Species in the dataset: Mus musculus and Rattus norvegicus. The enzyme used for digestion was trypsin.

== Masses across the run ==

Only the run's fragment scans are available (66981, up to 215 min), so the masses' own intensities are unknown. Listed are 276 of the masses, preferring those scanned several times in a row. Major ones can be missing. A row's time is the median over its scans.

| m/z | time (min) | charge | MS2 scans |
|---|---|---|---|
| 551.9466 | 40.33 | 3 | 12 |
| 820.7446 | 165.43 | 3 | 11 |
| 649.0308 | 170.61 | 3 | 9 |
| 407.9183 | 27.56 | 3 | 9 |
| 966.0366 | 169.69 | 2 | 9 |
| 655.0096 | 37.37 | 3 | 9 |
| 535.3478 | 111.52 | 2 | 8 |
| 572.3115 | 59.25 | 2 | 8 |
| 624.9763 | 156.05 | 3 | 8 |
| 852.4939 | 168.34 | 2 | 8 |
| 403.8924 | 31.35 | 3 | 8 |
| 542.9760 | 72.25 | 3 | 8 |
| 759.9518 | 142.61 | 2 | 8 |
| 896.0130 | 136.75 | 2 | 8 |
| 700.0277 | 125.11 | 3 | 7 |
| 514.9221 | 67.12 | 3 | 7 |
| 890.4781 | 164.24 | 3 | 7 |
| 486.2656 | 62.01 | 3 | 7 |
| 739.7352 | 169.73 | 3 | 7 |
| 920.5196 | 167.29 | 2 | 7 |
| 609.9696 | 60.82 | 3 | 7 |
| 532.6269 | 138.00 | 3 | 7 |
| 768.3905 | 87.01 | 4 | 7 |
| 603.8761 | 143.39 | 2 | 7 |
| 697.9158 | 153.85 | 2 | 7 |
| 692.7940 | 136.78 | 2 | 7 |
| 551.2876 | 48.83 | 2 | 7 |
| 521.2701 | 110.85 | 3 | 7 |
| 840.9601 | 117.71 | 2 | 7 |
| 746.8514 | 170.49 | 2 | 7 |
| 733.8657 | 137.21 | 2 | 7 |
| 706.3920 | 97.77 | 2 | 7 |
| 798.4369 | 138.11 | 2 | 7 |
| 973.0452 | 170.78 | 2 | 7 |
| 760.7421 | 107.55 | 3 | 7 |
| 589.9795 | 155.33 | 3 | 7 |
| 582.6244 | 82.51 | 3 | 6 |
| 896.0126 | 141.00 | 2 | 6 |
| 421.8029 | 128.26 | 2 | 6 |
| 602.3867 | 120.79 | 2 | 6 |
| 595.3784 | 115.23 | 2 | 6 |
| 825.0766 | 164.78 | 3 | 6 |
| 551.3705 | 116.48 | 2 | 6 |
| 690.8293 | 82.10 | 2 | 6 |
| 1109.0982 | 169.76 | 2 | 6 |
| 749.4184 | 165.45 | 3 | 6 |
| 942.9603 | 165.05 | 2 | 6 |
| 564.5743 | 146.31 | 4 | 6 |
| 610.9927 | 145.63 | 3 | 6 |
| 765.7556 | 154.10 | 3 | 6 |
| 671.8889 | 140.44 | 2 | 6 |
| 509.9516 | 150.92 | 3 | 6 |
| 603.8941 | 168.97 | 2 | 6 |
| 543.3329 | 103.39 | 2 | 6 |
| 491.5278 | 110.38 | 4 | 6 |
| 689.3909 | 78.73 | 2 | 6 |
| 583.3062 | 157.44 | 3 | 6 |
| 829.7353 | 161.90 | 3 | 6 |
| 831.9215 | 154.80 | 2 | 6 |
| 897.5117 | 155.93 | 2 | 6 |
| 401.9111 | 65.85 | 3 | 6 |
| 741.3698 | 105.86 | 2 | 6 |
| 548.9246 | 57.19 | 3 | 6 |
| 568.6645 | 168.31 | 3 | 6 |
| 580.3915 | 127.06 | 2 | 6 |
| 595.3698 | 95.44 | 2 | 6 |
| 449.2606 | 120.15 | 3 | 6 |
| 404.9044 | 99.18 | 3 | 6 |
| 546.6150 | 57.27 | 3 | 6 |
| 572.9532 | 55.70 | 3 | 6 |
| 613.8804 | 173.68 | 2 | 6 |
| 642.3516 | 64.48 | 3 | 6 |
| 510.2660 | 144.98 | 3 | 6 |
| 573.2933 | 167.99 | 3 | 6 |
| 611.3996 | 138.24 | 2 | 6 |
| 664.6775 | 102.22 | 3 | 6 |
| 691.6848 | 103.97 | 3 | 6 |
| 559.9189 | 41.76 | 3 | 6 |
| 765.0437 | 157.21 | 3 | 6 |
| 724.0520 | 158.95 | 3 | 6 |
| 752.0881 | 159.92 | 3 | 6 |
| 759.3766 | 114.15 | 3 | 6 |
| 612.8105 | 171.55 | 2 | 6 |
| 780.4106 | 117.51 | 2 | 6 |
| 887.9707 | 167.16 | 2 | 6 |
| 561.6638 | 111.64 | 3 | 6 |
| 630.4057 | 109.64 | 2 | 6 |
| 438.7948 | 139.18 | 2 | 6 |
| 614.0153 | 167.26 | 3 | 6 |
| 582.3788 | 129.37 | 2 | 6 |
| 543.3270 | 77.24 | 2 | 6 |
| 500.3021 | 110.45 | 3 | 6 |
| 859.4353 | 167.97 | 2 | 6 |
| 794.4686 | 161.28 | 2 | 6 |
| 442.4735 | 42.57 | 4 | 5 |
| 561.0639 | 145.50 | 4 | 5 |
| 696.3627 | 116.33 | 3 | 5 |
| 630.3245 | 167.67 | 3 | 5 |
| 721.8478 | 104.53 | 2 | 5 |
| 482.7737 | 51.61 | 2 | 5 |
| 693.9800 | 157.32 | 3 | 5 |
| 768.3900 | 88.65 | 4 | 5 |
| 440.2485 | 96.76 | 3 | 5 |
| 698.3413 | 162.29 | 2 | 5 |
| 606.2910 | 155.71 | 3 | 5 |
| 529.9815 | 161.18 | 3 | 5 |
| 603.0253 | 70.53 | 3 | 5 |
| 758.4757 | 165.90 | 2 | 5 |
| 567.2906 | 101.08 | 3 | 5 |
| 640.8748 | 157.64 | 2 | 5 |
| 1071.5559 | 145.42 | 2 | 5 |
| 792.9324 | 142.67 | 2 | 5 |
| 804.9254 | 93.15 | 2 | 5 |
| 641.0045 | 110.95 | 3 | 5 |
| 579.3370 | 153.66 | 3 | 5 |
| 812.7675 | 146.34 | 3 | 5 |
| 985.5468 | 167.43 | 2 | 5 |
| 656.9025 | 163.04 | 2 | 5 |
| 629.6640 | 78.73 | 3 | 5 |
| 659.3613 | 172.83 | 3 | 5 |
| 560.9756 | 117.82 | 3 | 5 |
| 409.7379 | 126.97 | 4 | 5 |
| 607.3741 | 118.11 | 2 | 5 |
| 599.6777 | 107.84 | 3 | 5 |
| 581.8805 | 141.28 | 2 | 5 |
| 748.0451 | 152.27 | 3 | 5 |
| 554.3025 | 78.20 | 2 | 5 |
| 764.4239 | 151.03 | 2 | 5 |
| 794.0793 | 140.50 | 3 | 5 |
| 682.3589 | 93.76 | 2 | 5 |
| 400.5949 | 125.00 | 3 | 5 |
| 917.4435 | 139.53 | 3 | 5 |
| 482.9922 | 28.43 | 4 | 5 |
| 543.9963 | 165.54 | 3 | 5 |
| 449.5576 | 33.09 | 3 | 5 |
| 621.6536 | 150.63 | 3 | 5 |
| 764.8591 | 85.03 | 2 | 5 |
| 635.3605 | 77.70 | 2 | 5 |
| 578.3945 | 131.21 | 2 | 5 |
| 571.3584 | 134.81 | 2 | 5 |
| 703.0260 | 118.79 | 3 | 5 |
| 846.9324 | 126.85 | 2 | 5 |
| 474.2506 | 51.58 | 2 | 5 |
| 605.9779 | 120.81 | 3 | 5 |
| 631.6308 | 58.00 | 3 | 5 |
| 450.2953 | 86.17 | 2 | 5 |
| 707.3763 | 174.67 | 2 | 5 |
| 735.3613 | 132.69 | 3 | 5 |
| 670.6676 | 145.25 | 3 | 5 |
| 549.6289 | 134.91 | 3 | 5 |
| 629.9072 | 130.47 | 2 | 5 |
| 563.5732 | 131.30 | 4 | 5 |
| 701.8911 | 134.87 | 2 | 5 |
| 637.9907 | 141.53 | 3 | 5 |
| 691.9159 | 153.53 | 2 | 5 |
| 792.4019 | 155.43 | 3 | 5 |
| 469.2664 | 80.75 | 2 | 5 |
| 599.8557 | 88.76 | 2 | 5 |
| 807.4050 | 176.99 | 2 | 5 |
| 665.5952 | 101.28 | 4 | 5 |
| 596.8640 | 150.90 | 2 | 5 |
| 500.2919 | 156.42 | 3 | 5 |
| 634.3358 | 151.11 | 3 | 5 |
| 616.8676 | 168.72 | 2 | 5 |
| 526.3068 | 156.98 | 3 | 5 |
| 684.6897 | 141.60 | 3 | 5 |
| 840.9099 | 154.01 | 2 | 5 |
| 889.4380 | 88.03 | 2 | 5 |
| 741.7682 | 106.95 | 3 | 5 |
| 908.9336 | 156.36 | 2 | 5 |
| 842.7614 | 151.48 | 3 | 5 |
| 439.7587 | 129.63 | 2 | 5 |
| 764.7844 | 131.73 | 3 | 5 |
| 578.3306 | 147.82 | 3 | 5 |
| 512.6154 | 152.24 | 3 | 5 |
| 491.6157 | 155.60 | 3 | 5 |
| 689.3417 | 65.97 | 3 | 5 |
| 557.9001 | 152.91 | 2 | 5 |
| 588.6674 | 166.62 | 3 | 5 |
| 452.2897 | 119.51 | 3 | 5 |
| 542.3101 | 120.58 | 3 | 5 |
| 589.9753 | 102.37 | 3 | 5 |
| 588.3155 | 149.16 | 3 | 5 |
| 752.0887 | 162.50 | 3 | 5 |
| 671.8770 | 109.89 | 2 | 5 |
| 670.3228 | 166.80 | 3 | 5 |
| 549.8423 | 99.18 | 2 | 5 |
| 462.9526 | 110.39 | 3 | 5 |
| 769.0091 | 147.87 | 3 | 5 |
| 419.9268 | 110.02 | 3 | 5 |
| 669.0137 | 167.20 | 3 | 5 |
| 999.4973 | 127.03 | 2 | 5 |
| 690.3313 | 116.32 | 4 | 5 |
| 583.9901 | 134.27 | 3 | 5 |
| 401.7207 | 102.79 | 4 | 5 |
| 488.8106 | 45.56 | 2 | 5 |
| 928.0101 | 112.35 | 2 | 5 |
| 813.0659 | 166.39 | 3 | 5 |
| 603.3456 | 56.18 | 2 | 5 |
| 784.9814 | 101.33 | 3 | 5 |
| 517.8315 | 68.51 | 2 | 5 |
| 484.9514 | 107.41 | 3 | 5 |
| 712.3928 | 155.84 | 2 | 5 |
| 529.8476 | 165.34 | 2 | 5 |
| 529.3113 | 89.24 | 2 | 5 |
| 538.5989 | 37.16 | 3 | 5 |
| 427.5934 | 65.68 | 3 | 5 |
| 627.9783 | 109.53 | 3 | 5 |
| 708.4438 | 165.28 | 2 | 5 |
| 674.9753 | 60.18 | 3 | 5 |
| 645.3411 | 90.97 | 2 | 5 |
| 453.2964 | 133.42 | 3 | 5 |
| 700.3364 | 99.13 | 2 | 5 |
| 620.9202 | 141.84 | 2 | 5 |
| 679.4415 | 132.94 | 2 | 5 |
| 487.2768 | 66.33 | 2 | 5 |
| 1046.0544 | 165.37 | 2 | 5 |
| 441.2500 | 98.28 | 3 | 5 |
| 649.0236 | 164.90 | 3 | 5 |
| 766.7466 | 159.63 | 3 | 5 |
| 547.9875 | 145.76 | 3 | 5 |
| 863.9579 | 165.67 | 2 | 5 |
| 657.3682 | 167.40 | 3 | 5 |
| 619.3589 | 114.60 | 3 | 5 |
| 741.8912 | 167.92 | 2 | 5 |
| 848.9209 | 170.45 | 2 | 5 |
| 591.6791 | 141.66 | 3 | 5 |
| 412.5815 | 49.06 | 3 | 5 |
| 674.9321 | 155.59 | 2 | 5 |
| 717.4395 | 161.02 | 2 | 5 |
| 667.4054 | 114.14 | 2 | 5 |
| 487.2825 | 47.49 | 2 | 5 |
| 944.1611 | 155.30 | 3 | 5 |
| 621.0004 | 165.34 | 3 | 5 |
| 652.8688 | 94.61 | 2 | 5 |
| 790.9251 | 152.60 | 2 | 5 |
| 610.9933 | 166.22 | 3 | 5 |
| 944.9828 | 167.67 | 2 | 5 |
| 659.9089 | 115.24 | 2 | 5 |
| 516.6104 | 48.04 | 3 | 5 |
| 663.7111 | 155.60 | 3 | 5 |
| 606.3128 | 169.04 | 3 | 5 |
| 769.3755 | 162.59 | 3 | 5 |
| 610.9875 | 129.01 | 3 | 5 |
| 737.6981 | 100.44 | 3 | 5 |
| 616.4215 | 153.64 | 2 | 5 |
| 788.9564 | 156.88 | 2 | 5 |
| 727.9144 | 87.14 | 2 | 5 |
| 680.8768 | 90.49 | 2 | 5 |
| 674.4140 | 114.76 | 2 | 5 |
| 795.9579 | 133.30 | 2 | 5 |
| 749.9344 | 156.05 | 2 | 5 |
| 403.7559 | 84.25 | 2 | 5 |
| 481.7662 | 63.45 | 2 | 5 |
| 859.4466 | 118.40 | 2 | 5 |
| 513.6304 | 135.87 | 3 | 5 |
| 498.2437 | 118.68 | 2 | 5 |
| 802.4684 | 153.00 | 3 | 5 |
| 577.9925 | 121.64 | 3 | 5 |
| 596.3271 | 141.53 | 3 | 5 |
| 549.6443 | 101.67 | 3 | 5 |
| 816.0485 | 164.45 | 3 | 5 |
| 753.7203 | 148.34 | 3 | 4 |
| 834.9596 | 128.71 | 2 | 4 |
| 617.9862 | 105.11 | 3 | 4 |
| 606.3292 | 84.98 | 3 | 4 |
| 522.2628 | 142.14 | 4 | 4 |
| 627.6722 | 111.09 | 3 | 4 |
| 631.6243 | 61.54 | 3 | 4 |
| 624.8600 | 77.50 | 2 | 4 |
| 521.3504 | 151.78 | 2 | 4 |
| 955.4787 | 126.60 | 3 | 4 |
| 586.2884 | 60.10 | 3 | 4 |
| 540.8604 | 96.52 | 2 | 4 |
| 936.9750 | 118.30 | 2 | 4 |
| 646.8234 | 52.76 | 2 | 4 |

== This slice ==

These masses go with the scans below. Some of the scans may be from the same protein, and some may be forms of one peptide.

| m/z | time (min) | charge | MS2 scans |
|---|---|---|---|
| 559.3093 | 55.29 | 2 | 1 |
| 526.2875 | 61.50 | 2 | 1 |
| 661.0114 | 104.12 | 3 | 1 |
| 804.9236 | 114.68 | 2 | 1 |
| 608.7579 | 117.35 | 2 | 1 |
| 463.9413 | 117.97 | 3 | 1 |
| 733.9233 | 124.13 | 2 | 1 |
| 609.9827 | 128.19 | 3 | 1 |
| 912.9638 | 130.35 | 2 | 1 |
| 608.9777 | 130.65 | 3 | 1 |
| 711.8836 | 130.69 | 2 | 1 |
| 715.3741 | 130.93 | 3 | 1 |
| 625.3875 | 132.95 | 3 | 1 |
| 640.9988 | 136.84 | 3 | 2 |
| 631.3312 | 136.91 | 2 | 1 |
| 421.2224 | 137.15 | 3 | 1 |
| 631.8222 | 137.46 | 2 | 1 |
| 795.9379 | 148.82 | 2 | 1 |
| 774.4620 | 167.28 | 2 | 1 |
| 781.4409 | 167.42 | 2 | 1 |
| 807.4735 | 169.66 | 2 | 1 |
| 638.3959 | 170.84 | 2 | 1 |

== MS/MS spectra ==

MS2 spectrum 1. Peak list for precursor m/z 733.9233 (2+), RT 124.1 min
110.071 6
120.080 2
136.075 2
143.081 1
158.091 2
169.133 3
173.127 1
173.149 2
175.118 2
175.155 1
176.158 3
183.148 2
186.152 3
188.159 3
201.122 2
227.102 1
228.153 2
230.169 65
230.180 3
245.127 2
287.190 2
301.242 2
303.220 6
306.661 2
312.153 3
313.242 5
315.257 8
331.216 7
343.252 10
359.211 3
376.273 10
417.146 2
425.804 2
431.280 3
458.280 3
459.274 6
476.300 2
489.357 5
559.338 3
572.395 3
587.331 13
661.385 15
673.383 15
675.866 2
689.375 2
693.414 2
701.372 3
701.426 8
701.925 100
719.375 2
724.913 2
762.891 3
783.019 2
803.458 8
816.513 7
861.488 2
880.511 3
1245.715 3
Likeliest peptide: (tmt)-TQQPFM(ox)LK(tmt)
Confidence: 98%
Fragment matches:
ion	m/z
Imm-F	120.080
tag ion	230.169
a1	303.220
b1	331.216
y1	376.273
a2	431.280
b2	459.274
y2	489.357
a3	559.338
y3-CH4SO	572.395
b3	587.331
prec-CH4SO^2	701.925
prec-H2O^2	724.913
y5-CH4SO	816.513
y5	880.511

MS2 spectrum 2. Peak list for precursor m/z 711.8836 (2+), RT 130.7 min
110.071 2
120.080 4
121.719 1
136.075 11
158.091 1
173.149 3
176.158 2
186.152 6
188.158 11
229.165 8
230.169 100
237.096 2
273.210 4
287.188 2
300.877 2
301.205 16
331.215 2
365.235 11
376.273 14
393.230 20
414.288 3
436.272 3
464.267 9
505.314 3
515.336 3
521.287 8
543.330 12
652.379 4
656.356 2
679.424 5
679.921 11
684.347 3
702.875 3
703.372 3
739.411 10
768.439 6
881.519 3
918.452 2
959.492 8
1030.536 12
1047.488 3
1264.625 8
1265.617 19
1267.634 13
Likeliest peptide: (tmt)-YAGYSFEK(tmt)
Confidence: 99%
Fragment matches:
ion	m/z
Imm-F	120.080
Imm-Y	136.075
tag ion	230.169
a1	365.235
y1	376.273
b1	393.230
a2	436.272
b2	464.267
y2	505.314
b3	521.287
y3	652.379
a4	656.356
b4	684.347
prec-H2O^2	702.875
prec-NH3^2	703.372
y4	739.411
b6	918.452
y6	959.492
y7	1030.536
b7	1047.488

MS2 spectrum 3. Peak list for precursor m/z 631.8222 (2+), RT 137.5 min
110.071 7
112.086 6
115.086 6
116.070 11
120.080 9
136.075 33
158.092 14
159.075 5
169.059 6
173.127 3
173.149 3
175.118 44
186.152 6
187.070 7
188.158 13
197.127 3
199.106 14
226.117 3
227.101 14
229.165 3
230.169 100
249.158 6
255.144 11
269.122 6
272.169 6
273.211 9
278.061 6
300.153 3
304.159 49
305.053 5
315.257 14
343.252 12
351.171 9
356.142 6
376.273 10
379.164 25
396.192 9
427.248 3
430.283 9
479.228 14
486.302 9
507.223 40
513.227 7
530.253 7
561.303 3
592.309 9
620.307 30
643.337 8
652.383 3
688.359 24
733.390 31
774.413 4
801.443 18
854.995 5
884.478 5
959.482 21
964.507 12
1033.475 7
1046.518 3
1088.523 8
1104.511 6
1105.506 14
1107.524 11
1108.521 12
Likeliest peptide: (tmt)-C(mmts)QILPEER
Confidence: 99%
Fragment matches:
ion	m/z
Imm-R-NH3	112.086
y1-NH3	158.092
y1	175.118
tag ion	230.169
y2	304.159
a1	351.171
internal PEE	356.142
b1	379.164
a2	479.228
b2	507.223
y4-NH3	513.227
y4	530.253
a3	592.309
b3	620.307
y5	643.337
b4	733.390
y7	884.478
b6	959.482
b7	1088.523

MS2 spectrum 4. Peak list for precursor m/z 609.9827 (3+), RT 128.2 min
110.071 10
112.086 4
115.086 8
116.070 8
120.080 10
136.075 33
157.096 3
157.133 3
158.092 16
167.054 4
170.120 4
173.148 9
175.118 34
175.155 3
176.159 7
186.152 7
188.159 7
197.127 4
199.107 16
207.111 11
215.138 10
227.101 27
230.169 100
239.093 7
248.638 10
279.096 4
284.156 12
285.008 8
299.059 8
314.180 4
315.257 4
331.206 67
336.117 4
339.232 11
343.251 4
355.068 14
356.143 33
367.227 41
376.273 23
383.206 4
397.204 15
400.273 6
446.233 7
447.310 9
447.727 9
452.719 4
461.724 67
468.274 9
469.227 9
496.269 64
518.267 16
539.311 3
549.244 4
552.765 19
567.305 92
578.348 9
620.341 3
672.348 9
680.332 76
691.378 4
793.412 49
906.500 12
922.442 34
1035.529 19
Likeliest peptide: (tmt)-HEAPEELLAYDGVR
Confidence: 99%
Fragment matches:
ion	m/z
Imm-H	110.071
Imm-R-NH3	112.086
Imm-Y	136.075
internal GV	157.096
y1-NH3	158.092
y1	175.118
internal PE-CO	199.107
internal PE	227.101
tag ion	230.169
b2^2	248.638
internal YD	279.096
b3^2	284.156
y3-NH3	314.180
y3	331.206
internal YDG	336.117
a1	339.232
internal PEE	356.143
b1	367.227
b5^2	397.204
y4	446.233
b6-H2O^2	452.719
b6^2	461.724
a2	468.274
internal PEEL	469.227
b2	496.269
b7^2	518.267
a3	539.311
b3	567.305
y6	680.332
y8	906.500
b6	922.442
b7	1035.529

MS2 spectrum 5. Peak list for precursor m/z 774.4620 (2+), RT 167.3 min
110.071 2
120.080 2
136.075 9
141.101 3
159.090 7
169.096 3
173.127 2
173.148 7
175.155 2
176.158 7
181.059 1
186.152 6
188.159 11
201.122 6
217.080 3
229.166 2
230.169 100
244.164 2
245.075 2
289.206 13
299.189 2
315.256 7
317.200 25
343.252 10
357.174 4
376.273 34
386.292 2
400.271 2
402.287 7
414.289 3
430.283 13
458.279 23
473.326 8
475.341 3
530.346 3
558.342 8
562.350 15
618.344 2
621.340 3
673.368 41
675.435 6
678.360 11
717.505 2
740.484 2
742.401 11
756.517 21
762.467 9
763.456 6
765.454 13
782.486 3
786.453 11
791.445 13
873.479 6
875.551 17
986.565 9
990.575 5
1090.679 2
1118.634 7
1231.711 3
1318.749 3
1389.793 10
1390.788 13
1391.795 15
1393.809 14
Likeliest peptide: (tmt)-SLQDISLWK(tmt)
Confidence: 99%
Fragment matches:
ion	m/z
Imm-W	159.090
internal IS-CO	173.127
internal IS	201.122
tag ion	230.169
a1	289.206
b1	317.200
internal LQD	357.174
y1	376.273
a2	402.287
b2	430.283
a3	530.346
b3	558.342
y2	562.350
b4	673.368
y3	675.435
y4	762.467
prec-H2O^2	765.454
b5	786.453
b6	873.479
y5	875.551
b7	986.565
y6	990.575
y7	1118.634
y8	1231.711

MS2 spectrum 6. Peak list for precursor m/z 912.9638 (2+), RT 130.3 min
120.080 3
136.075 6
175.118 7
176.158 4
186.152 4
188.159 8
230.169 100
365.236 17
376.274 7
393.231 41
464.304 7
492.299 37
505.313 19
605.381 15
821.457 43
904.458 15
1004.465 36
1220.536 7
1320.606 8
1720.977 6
Likeliest peptide: (tmt)-YVLTDGPDDDEK(tmt)
Confidence: 99%
Fragment matches:
ion	m/z
Imm-Y	136.075
tag ion	230.169
a1	365.236
y1	376.274
b1	393.231
a2	464.304
b2	492.299
y2	505.313
b3	605.381
b5	821.457
y7	1004.465
y9	1220.536
b10	1320.606

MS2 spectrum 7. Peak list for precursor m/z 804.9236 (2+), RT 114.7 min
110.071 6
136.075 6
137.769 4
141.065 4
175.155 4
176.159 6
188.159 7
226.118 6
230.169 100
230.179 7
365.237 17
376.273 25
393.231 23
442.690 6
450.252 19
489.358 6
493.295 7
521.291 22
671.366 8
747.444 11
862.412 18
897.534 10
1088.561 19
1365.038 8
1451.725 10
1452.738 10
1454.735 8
Likeliest peptide: (tmt)-YGAPEDEELK(tmt)
Confidence: 99%
Fragment matches:
ion	m/z
Imm-Y	136.075
internal GAP	226.118
tag ion	230.169
a1	365.237
y1	376.273
b1	393.231
b2	450.252
y2	489.358
a3	493.295
b3	521.291
y4	747.444
b6	862.412
y7	1088.561

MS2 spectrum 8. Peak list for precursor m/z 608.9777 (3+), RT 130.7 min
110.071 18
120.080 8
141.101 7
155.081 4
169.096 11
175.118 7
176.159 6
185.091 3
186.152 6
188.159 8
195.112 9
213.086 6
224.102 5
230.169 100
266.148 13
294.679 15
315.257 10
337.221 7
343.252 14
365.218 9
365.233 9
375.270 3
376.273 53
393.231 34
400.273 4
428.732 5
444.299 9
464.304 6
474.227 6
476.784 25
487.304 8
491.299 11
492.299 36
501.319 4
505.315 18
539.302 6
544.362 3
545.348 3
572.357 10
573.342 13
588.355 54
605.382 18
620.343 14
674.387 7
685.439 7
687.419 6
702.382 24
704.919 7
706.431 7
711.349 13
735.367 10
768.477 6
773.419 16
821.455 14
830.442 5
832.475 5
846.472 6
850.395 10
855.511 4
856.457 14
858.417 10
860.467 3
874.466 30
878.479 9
The same neutral mass as scan 6, in a different charge state and at about the same time. Shared peaks include that scan's b1, b2, b3, b5, y1 and y2.
Likeliest peptide: (tmt)-YVLTDGPDDDEK(tmt)
Confidence: 99%
Fragment matches:
ion	m/z
tag ion	230.169
a1	365.233
y1	376.273
b1	393.231
a2	464.304
y6^2	474.227
y2-H2O	487.304
b2	492.299
y2	505.315
b3	605.382
y3	620.343
b4	706.431
y4	735.367
b5	821.455
y5	850.395
b6-H2O	860.467
b6	878.479

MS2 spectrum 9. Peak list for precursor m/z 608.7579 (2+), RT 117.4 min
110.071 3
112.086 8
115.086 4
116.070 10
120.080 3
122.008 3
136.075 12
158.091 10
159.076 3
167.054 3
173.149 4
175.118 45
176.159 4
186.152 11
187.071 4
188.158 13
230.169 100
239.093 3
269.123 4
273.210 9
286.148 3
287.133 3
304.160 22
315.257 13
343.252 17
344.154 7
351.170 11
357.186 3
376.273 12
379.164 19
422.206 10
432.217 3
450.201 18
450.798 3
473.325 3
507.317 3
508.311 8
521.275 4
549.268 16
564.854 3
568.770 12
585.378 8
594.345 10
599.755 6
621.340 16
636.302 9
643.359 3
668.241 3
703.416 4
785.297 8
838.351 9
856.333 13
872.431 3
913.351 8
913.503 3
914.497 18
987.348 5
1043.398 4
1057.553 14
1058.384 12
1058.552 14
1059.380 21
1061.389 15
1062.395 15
Likeliest peptide: (tmt)-C(mmts)AVSC(mmts)AGER
Confidence: 99%
Fragment matches:
ion	m/z
Imm-R-NH3	112.086
y1-NH3	158.091
y1	175.118
tag ion	230.169
y2-H2O	286.148
y2-NH3	287.133
y2	304.160
y3-NH3	344.154
a1	351.170
b1	379.164
a2	422.206
y4	432.217
b2	450.201
a3	521.275
b3	549.268
prec-H2O^2	599.755
b4	636.302
y6	668.241
b5	785.297
y8	838.351
b6	856.333
b7	913.351

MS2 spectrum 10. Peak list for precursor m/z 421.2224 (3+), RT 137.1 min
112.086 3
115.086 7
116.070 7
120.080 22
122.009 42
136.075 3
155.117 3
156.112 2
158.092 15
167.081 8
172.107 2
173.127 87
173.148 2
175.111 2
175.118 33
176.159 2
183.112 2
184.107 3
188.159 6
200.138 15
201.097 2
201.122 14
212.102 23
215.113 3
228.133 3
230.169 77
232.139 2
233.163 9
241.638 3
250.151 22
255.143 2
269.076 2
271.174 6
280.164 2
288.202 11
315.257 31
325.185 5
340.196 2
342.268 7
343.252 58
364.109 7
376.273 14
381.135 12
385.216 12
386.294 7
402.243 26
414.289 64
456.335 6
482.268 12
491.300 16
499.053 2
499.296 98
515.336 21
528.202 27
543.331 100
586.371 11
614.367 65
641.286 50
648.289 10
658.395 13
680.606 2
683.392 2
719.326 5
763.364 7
Likeliest peptide: (tmt)-IAEAC(mmts)PNIR
Confidence: 99%
Fragment matches:
ion	m/z
Imm-R-NH3	112.086
y1-NH3	158.092
y1	175.118
internal PN-CO	184.107
internal NI-CO	200.138
internal PN	212.102
internal NI	228.133
tag ion	230.169
y4-NH3^2	241.638
y4^2	250.151
y2-NH3	271.174
y2	288.202
a1	315.257
internal PNI	325.185
b1	343.252
y3-NH3	385.216
a2	386.294
y3	402.243
b2	414.289
y4-NH3	482.268
y4	499.296
a3	515.336
b3	543.331
a4	586.371
b4	614.367
y5	648.289
y6	719.326
b5	763.364

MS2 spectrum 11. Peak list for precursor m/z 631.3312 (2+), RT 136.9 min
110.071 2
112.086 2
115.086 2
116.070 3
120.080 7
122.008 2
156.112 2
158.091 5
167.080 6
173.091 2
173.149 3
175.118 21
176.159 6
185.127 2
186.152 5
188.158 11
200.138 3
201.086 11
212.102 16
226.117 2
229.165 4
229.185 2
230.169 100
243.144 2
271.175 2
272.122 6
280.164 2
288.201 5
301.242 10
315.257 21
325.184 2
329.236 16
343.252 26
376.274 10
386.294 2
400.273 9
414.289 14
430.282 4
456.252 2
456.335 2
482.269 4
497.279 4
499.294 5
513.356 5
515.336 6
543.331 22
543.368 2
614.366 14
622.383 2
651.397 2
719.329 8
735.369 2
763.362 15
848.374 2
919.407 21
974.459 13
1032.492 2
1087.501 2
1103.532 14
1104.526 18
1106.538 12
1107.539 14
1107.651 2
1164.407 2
Same neutral mass as scan 10, in a different charge state and at about the same time. Shared peaks include that scan's b2, b3, b4, b5, y1, y2, y4 and y6.
Likeliest peptide: (tmt)-IAEAC(mmts)PNIR
Confidence: 99%
Fragment matches:
ion	m/z
Imm-R-NH3	112.086
y1-NH3	158.091
y1	175.118
tag ion	230.169
y2-NH3	271.175
internal AEA	272.122
y2	288.201
a1	315.257
internal PNI	325.184
b1	343.252
a2	386.294
b2	414.289
y4-NH3	482.269
y4	499.294
a3	515.336
b3	543.331
b4	614.366
y6	719.329
a5	735.369
b5	763.362
y7	848.374
y8	919.407
b7	974.459

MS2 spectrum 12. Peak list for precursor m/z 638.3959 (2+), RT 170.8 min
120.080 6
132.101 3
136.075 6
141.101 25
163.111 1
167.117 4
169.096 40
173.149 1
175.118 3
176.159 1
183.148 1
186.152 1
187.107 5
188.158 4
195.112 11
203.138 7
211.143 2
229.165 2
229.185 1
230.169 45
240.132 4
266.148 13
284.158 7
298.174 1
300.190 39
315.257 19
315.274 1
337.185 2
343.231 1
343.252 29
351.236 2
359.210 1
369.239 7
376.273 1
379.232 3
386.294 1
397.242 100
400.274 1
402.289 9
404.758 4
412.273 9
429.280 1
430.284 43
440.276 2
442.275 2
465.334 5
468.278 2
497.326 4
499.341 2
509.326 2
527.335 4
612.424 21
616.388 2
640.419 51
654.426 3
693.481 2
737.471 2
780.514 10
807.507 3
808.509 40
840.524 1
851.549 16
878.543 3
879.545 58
Likeliest peptide: (tmt)-LSPLPAAPPAL
Confidence: 99%
Fragment matches:
ion	m/z
y1	132.101
internal PA-CO	141.101
internal PP-CO	167.117
internal PA	169.096
internal PL-CO	183.148
internal PP	195.112
y2	203.138
internal PL	211.143
tag ion	230.169
internal PAA	240.132
internal APP	266.148
internal SPL	298.174
y3	300.190
a1	315.257
internal PAAP	337.185
b1	343.252
y4-H2O	379.232
y4	397.242
a2	402.289
b2-H2O	412.273
b2	430.284
y5	468.278
a3	499.341
b3-H2O	509.326
b3	527.335
a4	612.424
b4	640.419
b5	737.471
a6	780.514
b6	808.509
a7	851.549
b7	879.545

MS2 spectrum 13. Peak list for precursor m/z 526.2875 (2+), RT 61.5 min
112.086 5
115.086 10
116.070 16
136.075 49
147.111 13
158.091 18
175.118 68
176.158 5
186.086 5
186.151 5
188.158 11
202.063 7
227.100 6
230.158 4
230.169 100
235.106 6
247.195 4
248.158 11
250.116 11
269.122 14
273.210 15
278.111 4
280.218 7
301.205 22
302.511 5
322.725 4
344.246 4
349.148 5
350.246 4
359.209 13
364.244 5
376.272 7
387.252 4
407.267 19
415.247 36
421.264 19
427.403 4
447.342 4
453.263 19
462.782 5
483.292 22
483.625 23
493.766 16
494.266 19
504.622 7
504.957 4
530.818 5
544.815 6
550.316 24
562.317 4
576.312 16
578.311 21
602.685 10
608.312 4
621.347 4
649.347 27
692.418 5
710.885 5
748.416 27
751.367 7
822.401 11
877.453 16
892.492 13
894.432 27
Likeliest peptide: (tmt)-ANYAVER
Confidence: 95%
Fragment matches:
ion	m/z
Imm-R-NH3	112.086
Imm-Y	136.075
y1-NH3	158.091
y1	175.118
tag ion	230.169
a1	273.210
b1	301.205
internal NYA	349.148
a2	387.252
b2	415.247
a3	550.316
b3	578.311
a4	621.347
b4	649.347
b5	748.416
y6	751.367
b6	877.453

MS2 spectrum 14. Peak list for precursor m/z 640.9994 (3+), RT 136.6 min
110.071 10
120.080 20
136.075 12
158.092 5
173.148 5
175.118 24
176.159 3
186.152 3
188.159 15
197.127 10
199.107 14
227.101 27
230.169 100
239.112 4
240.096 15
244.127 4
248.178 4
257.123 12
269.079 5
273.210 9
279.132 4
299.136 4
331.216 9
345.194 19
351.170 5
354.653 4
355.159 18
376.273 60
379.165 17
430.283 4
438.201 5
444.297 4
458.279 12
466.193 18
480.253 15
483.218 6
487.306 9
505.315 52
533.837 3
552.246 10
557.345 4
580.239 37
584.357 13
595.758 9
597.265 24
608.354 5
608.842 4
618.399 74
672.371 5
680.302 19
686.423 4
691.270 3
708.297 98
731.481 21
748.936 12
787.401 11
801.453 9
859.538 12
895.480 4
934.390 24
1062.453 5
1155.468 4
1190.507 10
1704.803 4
Likeliest peptide: (tmt)-C(mmts)SNQPEQQILEK(tmt)
Confidence: 99%
Fragment matches:
ion	m/z
internal PE-CO	199.107
internal PE	227.101
tag ion	230.169
internal QQ	257.123
a1	351.170
internal QPE	355.159
y1	376.273
b1	379.165
a2	438.201
b2	466.193
internal QPEQ	483.218
y2-H2O	487.306
y2	505.315
a3	552.246
b3	580.239
y3	618.399
a4	680.302
b4-NH3	691.270
b4	708.297
y4	731.481
y5	859.538
b6	934.390
b7	1062.453
b8	1190.507

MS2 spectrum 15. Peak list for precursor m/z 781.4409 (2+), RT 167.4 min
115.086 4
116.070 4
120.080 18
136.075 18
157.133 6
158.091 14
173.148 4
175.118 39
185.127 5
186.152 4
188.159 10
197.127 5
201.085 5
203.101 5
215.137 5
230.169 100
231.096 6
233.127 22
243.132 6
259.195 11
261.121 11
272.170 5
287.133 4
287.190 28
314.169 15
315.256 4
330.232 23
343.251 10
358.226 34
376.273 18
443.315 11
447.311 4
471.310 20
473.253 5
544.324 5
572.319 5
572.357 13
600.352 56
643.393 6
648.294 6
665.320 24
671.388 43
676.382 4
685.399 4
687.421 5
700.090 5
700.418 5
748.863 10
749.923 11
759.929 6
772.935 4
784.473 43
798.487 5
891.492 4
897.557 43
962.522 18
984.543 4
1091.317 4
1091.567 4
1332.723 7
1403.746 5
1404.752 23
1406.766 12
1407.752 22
Likeliest peptide: (tmt)-GALEALLPYTER
Confidence: 99%
Fragment matches:
ion	m/z
Imm-Y	136.075
internal AL-CO	157.133
y1-NH3	158.091
y1	175.118
internal AL	185.127
internal EA	201.085
internal TE-CO	203.101
internal LE-CO	215.137
tag ion	230.169
internal TE	231.096
internal PY-CO	233.127
internal LE	243.132
a1	259.195
internal PY	261.121
y2-NH3	287.133
b1	287.190
internal ALE	314.169
a2	330.232
b2	358.226
a3	443.315
b3	471.310
y8-NH3^2	473.253
a4	572.357
b4	600.352
a5	643.393
y5-NH3	648.294
y5	665.320
b5	671.388
b6	784.473
y7	891.492
b7	897.557
y8	962.522
y9	1091.567

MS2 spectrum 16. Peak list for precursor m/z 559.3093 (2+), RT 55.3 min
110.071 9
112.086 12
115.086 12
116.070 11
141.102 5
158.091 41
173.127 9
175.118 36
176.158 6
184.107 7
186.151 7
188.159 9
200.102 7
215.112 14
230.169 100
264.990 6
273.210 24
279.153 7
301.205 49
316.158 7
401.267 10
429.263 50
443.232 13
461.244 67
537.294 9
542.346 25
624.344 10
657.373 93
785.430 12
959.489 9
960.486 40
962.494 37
Likeliest peptide: (tmt)-AQLDQTGR
Confidence: 99%
Fragment matches:
ion	m/z
Imm-R-NH3	112.086
y1-NH3	158.091
y1	175.118
y2-NH3	215.112
tag ion	230.169
a1	273.210
b1	301.205
y3-NH3	316.158
a2	401.267
b2	429.263
y4-H2O	443.232
y4	461.244
b3	542.346
b4	657.373
b5	785.430

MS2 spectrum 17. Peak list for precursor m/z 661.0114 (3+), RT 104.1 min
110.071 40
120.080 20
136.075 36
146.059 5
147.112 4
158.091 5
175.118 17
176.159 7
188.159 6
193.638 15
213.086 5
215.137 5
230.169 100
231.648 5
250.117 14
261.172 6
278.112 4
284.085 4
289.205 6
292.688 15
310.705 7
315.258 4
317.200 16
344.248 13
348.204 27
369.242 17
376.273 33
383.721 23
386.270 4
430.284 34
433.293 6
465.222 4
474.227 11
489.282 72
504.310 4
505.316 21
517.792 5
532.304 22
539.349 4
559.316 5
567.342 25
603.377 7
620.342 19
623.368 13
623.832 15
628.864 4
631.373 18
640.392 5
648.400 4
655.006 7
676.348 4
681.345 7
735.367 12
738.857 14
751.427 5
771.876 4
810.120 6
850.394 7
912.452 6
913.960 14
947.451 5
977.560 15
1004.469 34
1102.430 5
Against scan 6, this peptide measures about 156.10 Da heavier. The peaks in common include that scan's y1, y2 and y7. Shifted by that mass: scan 6's b2 to 648.400 (b3 here), b5 to 977.560 (b6 here).
Likeliest peptide: (tmt)-RYVLTDGPDDDEK(tmt)
Confidence: 99%
Fragment matches:
ion	m/z
Imm-Y	136.075
b1^2	193.638
internal PD	213.086
internal LT	215.137
tag ion	230.169
y1	376.273
b1	386.270
y6-H2O^2	465.222
y6^2	474.227
b6^2	489.282
y2	505.316
b7^2	517.792
b2-NH3	532.304
y3	620.342
b9^2	623.832
b3-NH3	631.373
b3	648.400
prec-H2O^3	655.006
b10^2	681.345
y4	735.367
b11^2	738.857
y5	850.394
y6	947.451
b6	977.560
y7	1004.469

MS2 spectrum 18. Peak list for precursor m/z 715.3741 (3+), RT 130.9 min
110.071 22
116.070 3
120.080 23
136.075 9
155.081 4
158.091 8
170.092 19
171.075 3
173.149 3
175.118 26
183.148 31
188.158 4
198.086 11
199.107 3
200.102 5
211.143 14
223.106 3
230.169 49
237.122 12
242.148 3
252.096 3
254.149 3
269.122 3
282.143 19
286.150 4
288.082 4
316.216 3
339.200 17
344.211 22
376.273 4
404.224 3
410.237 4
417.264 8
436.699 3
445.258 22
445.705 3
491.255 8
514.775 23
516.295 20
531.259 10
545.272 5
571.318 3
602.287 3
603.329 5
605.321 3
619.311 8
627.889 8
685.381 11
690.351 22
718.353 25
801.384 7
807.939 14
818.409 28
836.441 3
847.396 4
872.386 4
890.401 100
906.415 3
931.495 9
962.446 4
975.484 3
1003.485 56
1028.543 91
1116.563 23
Likeliest peptide: (tmt)-NTASDGDLIPLQAQSTQR
Confidence: 99%
Fragment matches:
ion	m/z
y1-NH3	158.091
y1	175.118
internal IP-CO	183.148
internal QA	200.102
internal IP	211.143
tag ion	230.169
internal LQ	242.148
y2-NH3	286.150
internal DGD	288.082
a1	316.216
internal PLQ	339.200
b1	344.211
y3	404.224
internal PLQA	410.237
a2	417.264
b2	445.258
y4	491.255
y9^2	514.775
b3	516.295
y10^2	571.318
y5-NH3	602.287
b4	603.329
y5	619.311
y6	690.351
b5	718.353
y7-NH3	801.384
y7	818.409
b7-H2O	872.386
b7	890.401
y8	931.495
a8	975.484
b8	1003.485
y9	1028.543
b9	1116.563

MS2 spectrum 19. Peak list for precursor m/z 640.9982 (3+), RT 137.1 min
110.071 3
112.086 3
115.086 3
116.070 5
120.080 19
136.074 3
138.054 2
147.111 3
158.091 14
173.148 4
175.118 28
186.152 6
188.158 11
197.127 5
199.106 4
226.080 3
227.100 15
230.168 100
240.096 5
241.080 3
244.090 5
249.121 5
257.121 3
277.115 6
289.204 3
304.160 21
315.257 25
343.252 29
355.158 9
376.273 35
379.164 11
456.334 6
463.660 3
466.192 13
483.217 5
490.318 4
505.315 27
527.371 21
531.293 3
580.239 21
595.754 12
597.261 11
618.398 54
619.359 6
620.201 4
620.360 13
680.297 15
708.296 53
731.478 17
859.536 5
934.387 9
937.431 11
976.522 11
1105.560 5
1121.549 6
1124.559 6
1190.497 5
The same precursor as scan 14. Shared peaks include that scan's b4, b6, b8, y1, y2, y3, y4 and y5.
Likeliest peptide: (tmt)-C(mmts)SNQPEQQILEK(tmt)
Confidence: 99%
Fragment matches:
ion	m/z
tag ion	230.168
internal QPE	355.158
y1	376.273
b1	379.164
b2	466.192
internal QPEQ	483.217
y2	505.315
b3	580.239
y3	618.398
a4	680.297
b4	708.296
y4	731.478
y5	859.536
b6	934.387
b8	1190.497

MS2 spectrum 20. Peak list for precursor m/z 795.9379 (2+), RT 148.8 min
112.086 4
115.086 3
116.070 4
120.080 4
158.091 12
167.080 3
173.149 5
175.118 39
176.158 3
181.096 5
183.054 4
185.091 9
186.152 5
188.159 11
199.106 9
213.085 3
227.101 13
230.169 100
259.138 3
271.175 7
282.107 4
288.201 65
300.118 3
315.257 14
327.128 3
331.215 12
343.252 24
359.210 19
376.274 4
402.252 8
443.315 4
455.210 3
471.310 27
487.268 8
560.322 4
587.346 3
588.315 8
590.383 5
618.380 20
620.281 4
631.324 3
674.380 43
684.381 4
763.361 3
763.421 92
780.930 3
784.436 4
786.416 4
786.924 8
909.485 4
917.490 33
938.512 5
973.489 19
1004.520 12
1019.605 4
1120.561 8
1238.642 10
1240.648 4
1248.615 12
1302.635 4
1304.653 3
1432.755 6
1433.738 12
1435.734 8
Likeliest peptide: (tmt)-LQFPSDSPTLTR
Confidence: 99%
Fragment matches:
ion	m/z
Imm-R-NH3	112.086
Imm-F	120.080
y1-NH3	158.091
y1	175.118
tag ion	230.169
y2-NH3	259.138
internal PSD-H2O	282.107
internal PSD	300.118
a1	315.257
b1	343.252
a2	443.315
b2	471.310
y5	587.346
a3	590.383
b3	618.380
y6	674.380
prec-H2O^2	786.924
b6	917.490
y9	973.489
b7	1004.520
y10	1120.561
y11	1248.615

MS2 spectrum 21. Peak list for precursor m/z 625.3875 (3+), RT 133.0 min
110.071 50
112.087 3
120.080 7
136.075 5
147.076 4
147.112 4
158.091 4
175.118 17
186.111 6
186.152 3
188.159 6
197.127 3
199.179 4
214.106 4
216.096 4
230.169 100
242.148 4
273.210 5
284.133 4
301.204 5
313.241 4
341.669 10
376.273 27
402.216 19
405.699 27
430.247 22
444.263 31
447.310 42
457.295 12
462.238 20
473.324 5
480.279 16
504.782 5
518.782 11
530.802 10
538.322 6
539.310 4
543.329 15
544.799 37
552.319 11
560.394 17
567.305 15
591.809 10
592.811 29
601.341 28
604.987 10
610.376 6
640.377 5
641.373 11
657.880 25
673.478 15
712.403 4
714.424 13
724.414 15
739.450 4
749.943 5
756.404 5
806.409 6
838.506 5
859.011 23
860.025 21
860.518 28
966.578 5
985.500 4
Likeliest peptide: (tmt)-GDK(tmt)AEEIIIAK(tmt)
Confidence: 99%
Fragment matches:
ion	m/z
tag ion	230.169
y1	376.273
b2	402.216
y2	447.310
b5^2	480.279
b6^2	544.799
y3	560.394
b7^2	601.341
b8^2	657.880
y4	673.478
b9^2	714.424
b10^2	749.943

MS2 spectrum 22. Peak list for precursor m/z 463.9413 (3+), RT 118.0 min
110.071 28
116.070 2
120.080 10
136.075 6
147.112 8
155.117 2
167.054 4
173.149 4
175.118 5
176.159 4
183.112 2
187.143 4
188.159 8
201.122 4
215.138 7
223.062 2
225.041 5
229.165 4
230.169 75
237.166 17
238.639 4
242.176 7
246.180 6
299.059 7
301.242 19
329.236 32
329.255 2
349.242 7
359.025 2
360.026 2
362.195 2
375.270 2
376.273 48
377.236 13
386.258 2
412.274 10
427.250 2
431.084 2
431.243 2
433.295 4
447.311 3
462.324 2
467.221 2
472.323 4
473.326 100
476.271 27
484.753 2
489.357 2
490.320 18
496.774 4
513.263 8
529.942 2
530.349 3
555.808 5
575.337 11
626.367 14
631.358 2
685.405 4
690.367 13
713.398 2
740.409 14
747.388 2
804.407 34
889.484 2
Likeliest peptide: (tmt)-VM(ox)VDNIPK(tmt)
Confidence: 99%
Fragment matches:
ion	m/z
tag ion	230.169
y2^2	237.166
a1	301.242
b1	329.236
y1	376.273
b2-CH4SO	412.274
y2	473.326
b2	476.271
b3	575.337
b4-CH4SO	626.367
b4	690.367
b5-CH4SO	740.409
b5	804.407

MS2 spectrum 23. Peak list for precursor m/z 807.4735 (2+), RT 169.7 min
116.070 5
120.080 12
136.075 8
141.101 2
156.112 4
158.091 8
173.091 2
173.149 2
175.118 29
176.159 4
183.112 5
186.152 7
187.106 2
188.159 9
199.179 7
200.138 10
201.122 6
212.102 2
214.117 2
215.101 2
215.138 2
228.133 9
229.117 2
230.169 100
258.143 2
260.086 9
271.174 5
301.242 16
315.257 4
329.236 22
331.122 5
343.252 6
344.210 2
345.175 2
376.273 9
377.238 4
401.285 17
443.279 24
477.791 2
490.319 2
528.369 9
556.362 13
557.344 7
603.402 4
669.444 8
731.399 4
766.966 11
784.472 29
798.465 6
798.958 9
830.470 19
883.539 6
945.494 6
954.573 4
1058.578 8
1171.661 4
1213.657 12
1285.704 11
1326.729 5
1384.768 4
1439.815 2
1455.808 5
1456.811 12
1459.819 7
Likeliest peptide: (tmt)-VNILDVASGDLIR
Confidence: 99%
Fragment matches:
ion	m/z
y1-NH3	158.091
y1	175.118
internal DV-CO	187.106
internal NI-CO	200.138
internal LD-CO	201.122
internal DV	215.101
internal NI	228.133
internal LD	229.117
tag ion	230.169
internal VAS	258.143
internal SGD	260.086
y2-NH3	271.174
a1	301.242
b1	329.236
internal ASGD	331.122
y3	401.285
b2	443.279
a3	528.369
b3	556.362
b4	669.444
y7	731.399
b5	784.472
prec-H2O^2	798.465
prec-NH3^2	798.958
y8	830.470
b6	883.539
y9	945.494
b7	954.573
y10	1058.578
y11	1171.661
b10	1213.657
y12	1285.704
b11	1326.729
b12	1439.815

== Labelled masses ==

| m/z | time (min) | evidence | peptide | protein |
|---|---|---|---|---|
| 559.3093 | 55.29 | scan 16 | (tmt)-AQLDQTGR | Tbl3 |
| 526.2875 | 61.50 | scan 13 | (tmt)-ANYAVER | Tbl3 |
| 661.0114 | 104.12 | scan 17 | (tmt)-RYVLTDGPDDDEK(tmt) | Tbce |
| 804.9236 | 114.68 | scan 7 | (tmt)-YGAPEDEELK(tmt) | Tbce |
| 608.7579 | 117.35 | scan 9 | (tmt)-C(mmts)AVSC(mmts)AGER | Tbce |
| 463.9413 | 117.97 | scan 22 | (tmt)-VM(ox)VDNIPK(tmt) | Exoc6b |
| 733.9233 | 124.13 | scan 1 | (tmt)-TQQPFM(ox)LK(tmt) | Tbce |
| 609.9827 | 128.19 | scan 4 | (tmt)-HEAPEELLAYDGVR | Tbl3 |
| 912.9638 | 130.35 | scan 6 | (tmt)-YVLTDGPDDDEK(tmt) | Tbce |
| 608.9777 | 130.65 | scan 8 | (tmt)-YVLTDGPDDDEK(tmt) | Tbce |
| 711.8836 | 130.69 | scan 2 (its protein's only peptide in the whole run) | (tmt)-YAGYSFEK(tmt) | Mapk8 (rests on one peptide) |
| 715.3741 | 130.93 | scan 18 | (tmt)-NTASDGDLIPLQAQSTQR | Tbl3 |
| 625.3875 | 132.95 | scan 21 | (tmt)-GDK(tmt)AEEIIIAK(tmt) | Tbce |
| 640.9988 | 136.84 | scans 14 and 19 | (tmt)-C(mmts)SNQPEQQILEK(tmt) | Tbce |
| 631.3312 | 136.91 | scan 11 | (tmt)-IAEAC(mmts)PNIR | Tbce |
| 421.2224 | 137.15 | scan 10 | (tmt)-IAEAC(mmts)PNIR | Tbce |
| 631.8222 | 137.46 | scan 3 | (tmt)-C(mmts)QILPEER | Tbce |
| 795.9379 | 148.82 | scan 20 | (tmt)-LQFPSDSPTLTR | Tbce |
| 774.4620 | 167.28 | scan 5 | (tmt)-SLQDISLWK(tmt) | Tbce |
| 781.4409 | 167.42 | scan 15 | (tmt)-GALEALLPYTER | Tbl3 |
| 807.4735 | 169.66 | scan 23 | (tmt)-VNILDVASGDLIR | Tbl3 |
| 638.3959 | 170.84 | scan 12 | (tmt)-LSPLPAAPPAL | Tbl3 |

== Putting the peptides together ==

- Scans 1, 3, 5, 6, 7, 8, 9, 10, 11, 14, 17, 19, 20 and 21: 11 peptides of Tubulin-specific chaperone E (Tbce, Q5FVQ9, Rattus norvegicus). These scans cover residues 88-100, 128-145, 148-156, 191-202, 348-358, 368-375, 422-439 and 449-460 of its 524 residues.
- Scans 4, 12, 13, 15, 16, 18 and 23: 7 peptides of Transducin beta-like protein 3 (Tbl3, Q5U2W5, Rattus norvegicus). These scans cover residues 13-19, 30-37, 47-59, 459-476, 741-766 and 790-800 of its 800 residues.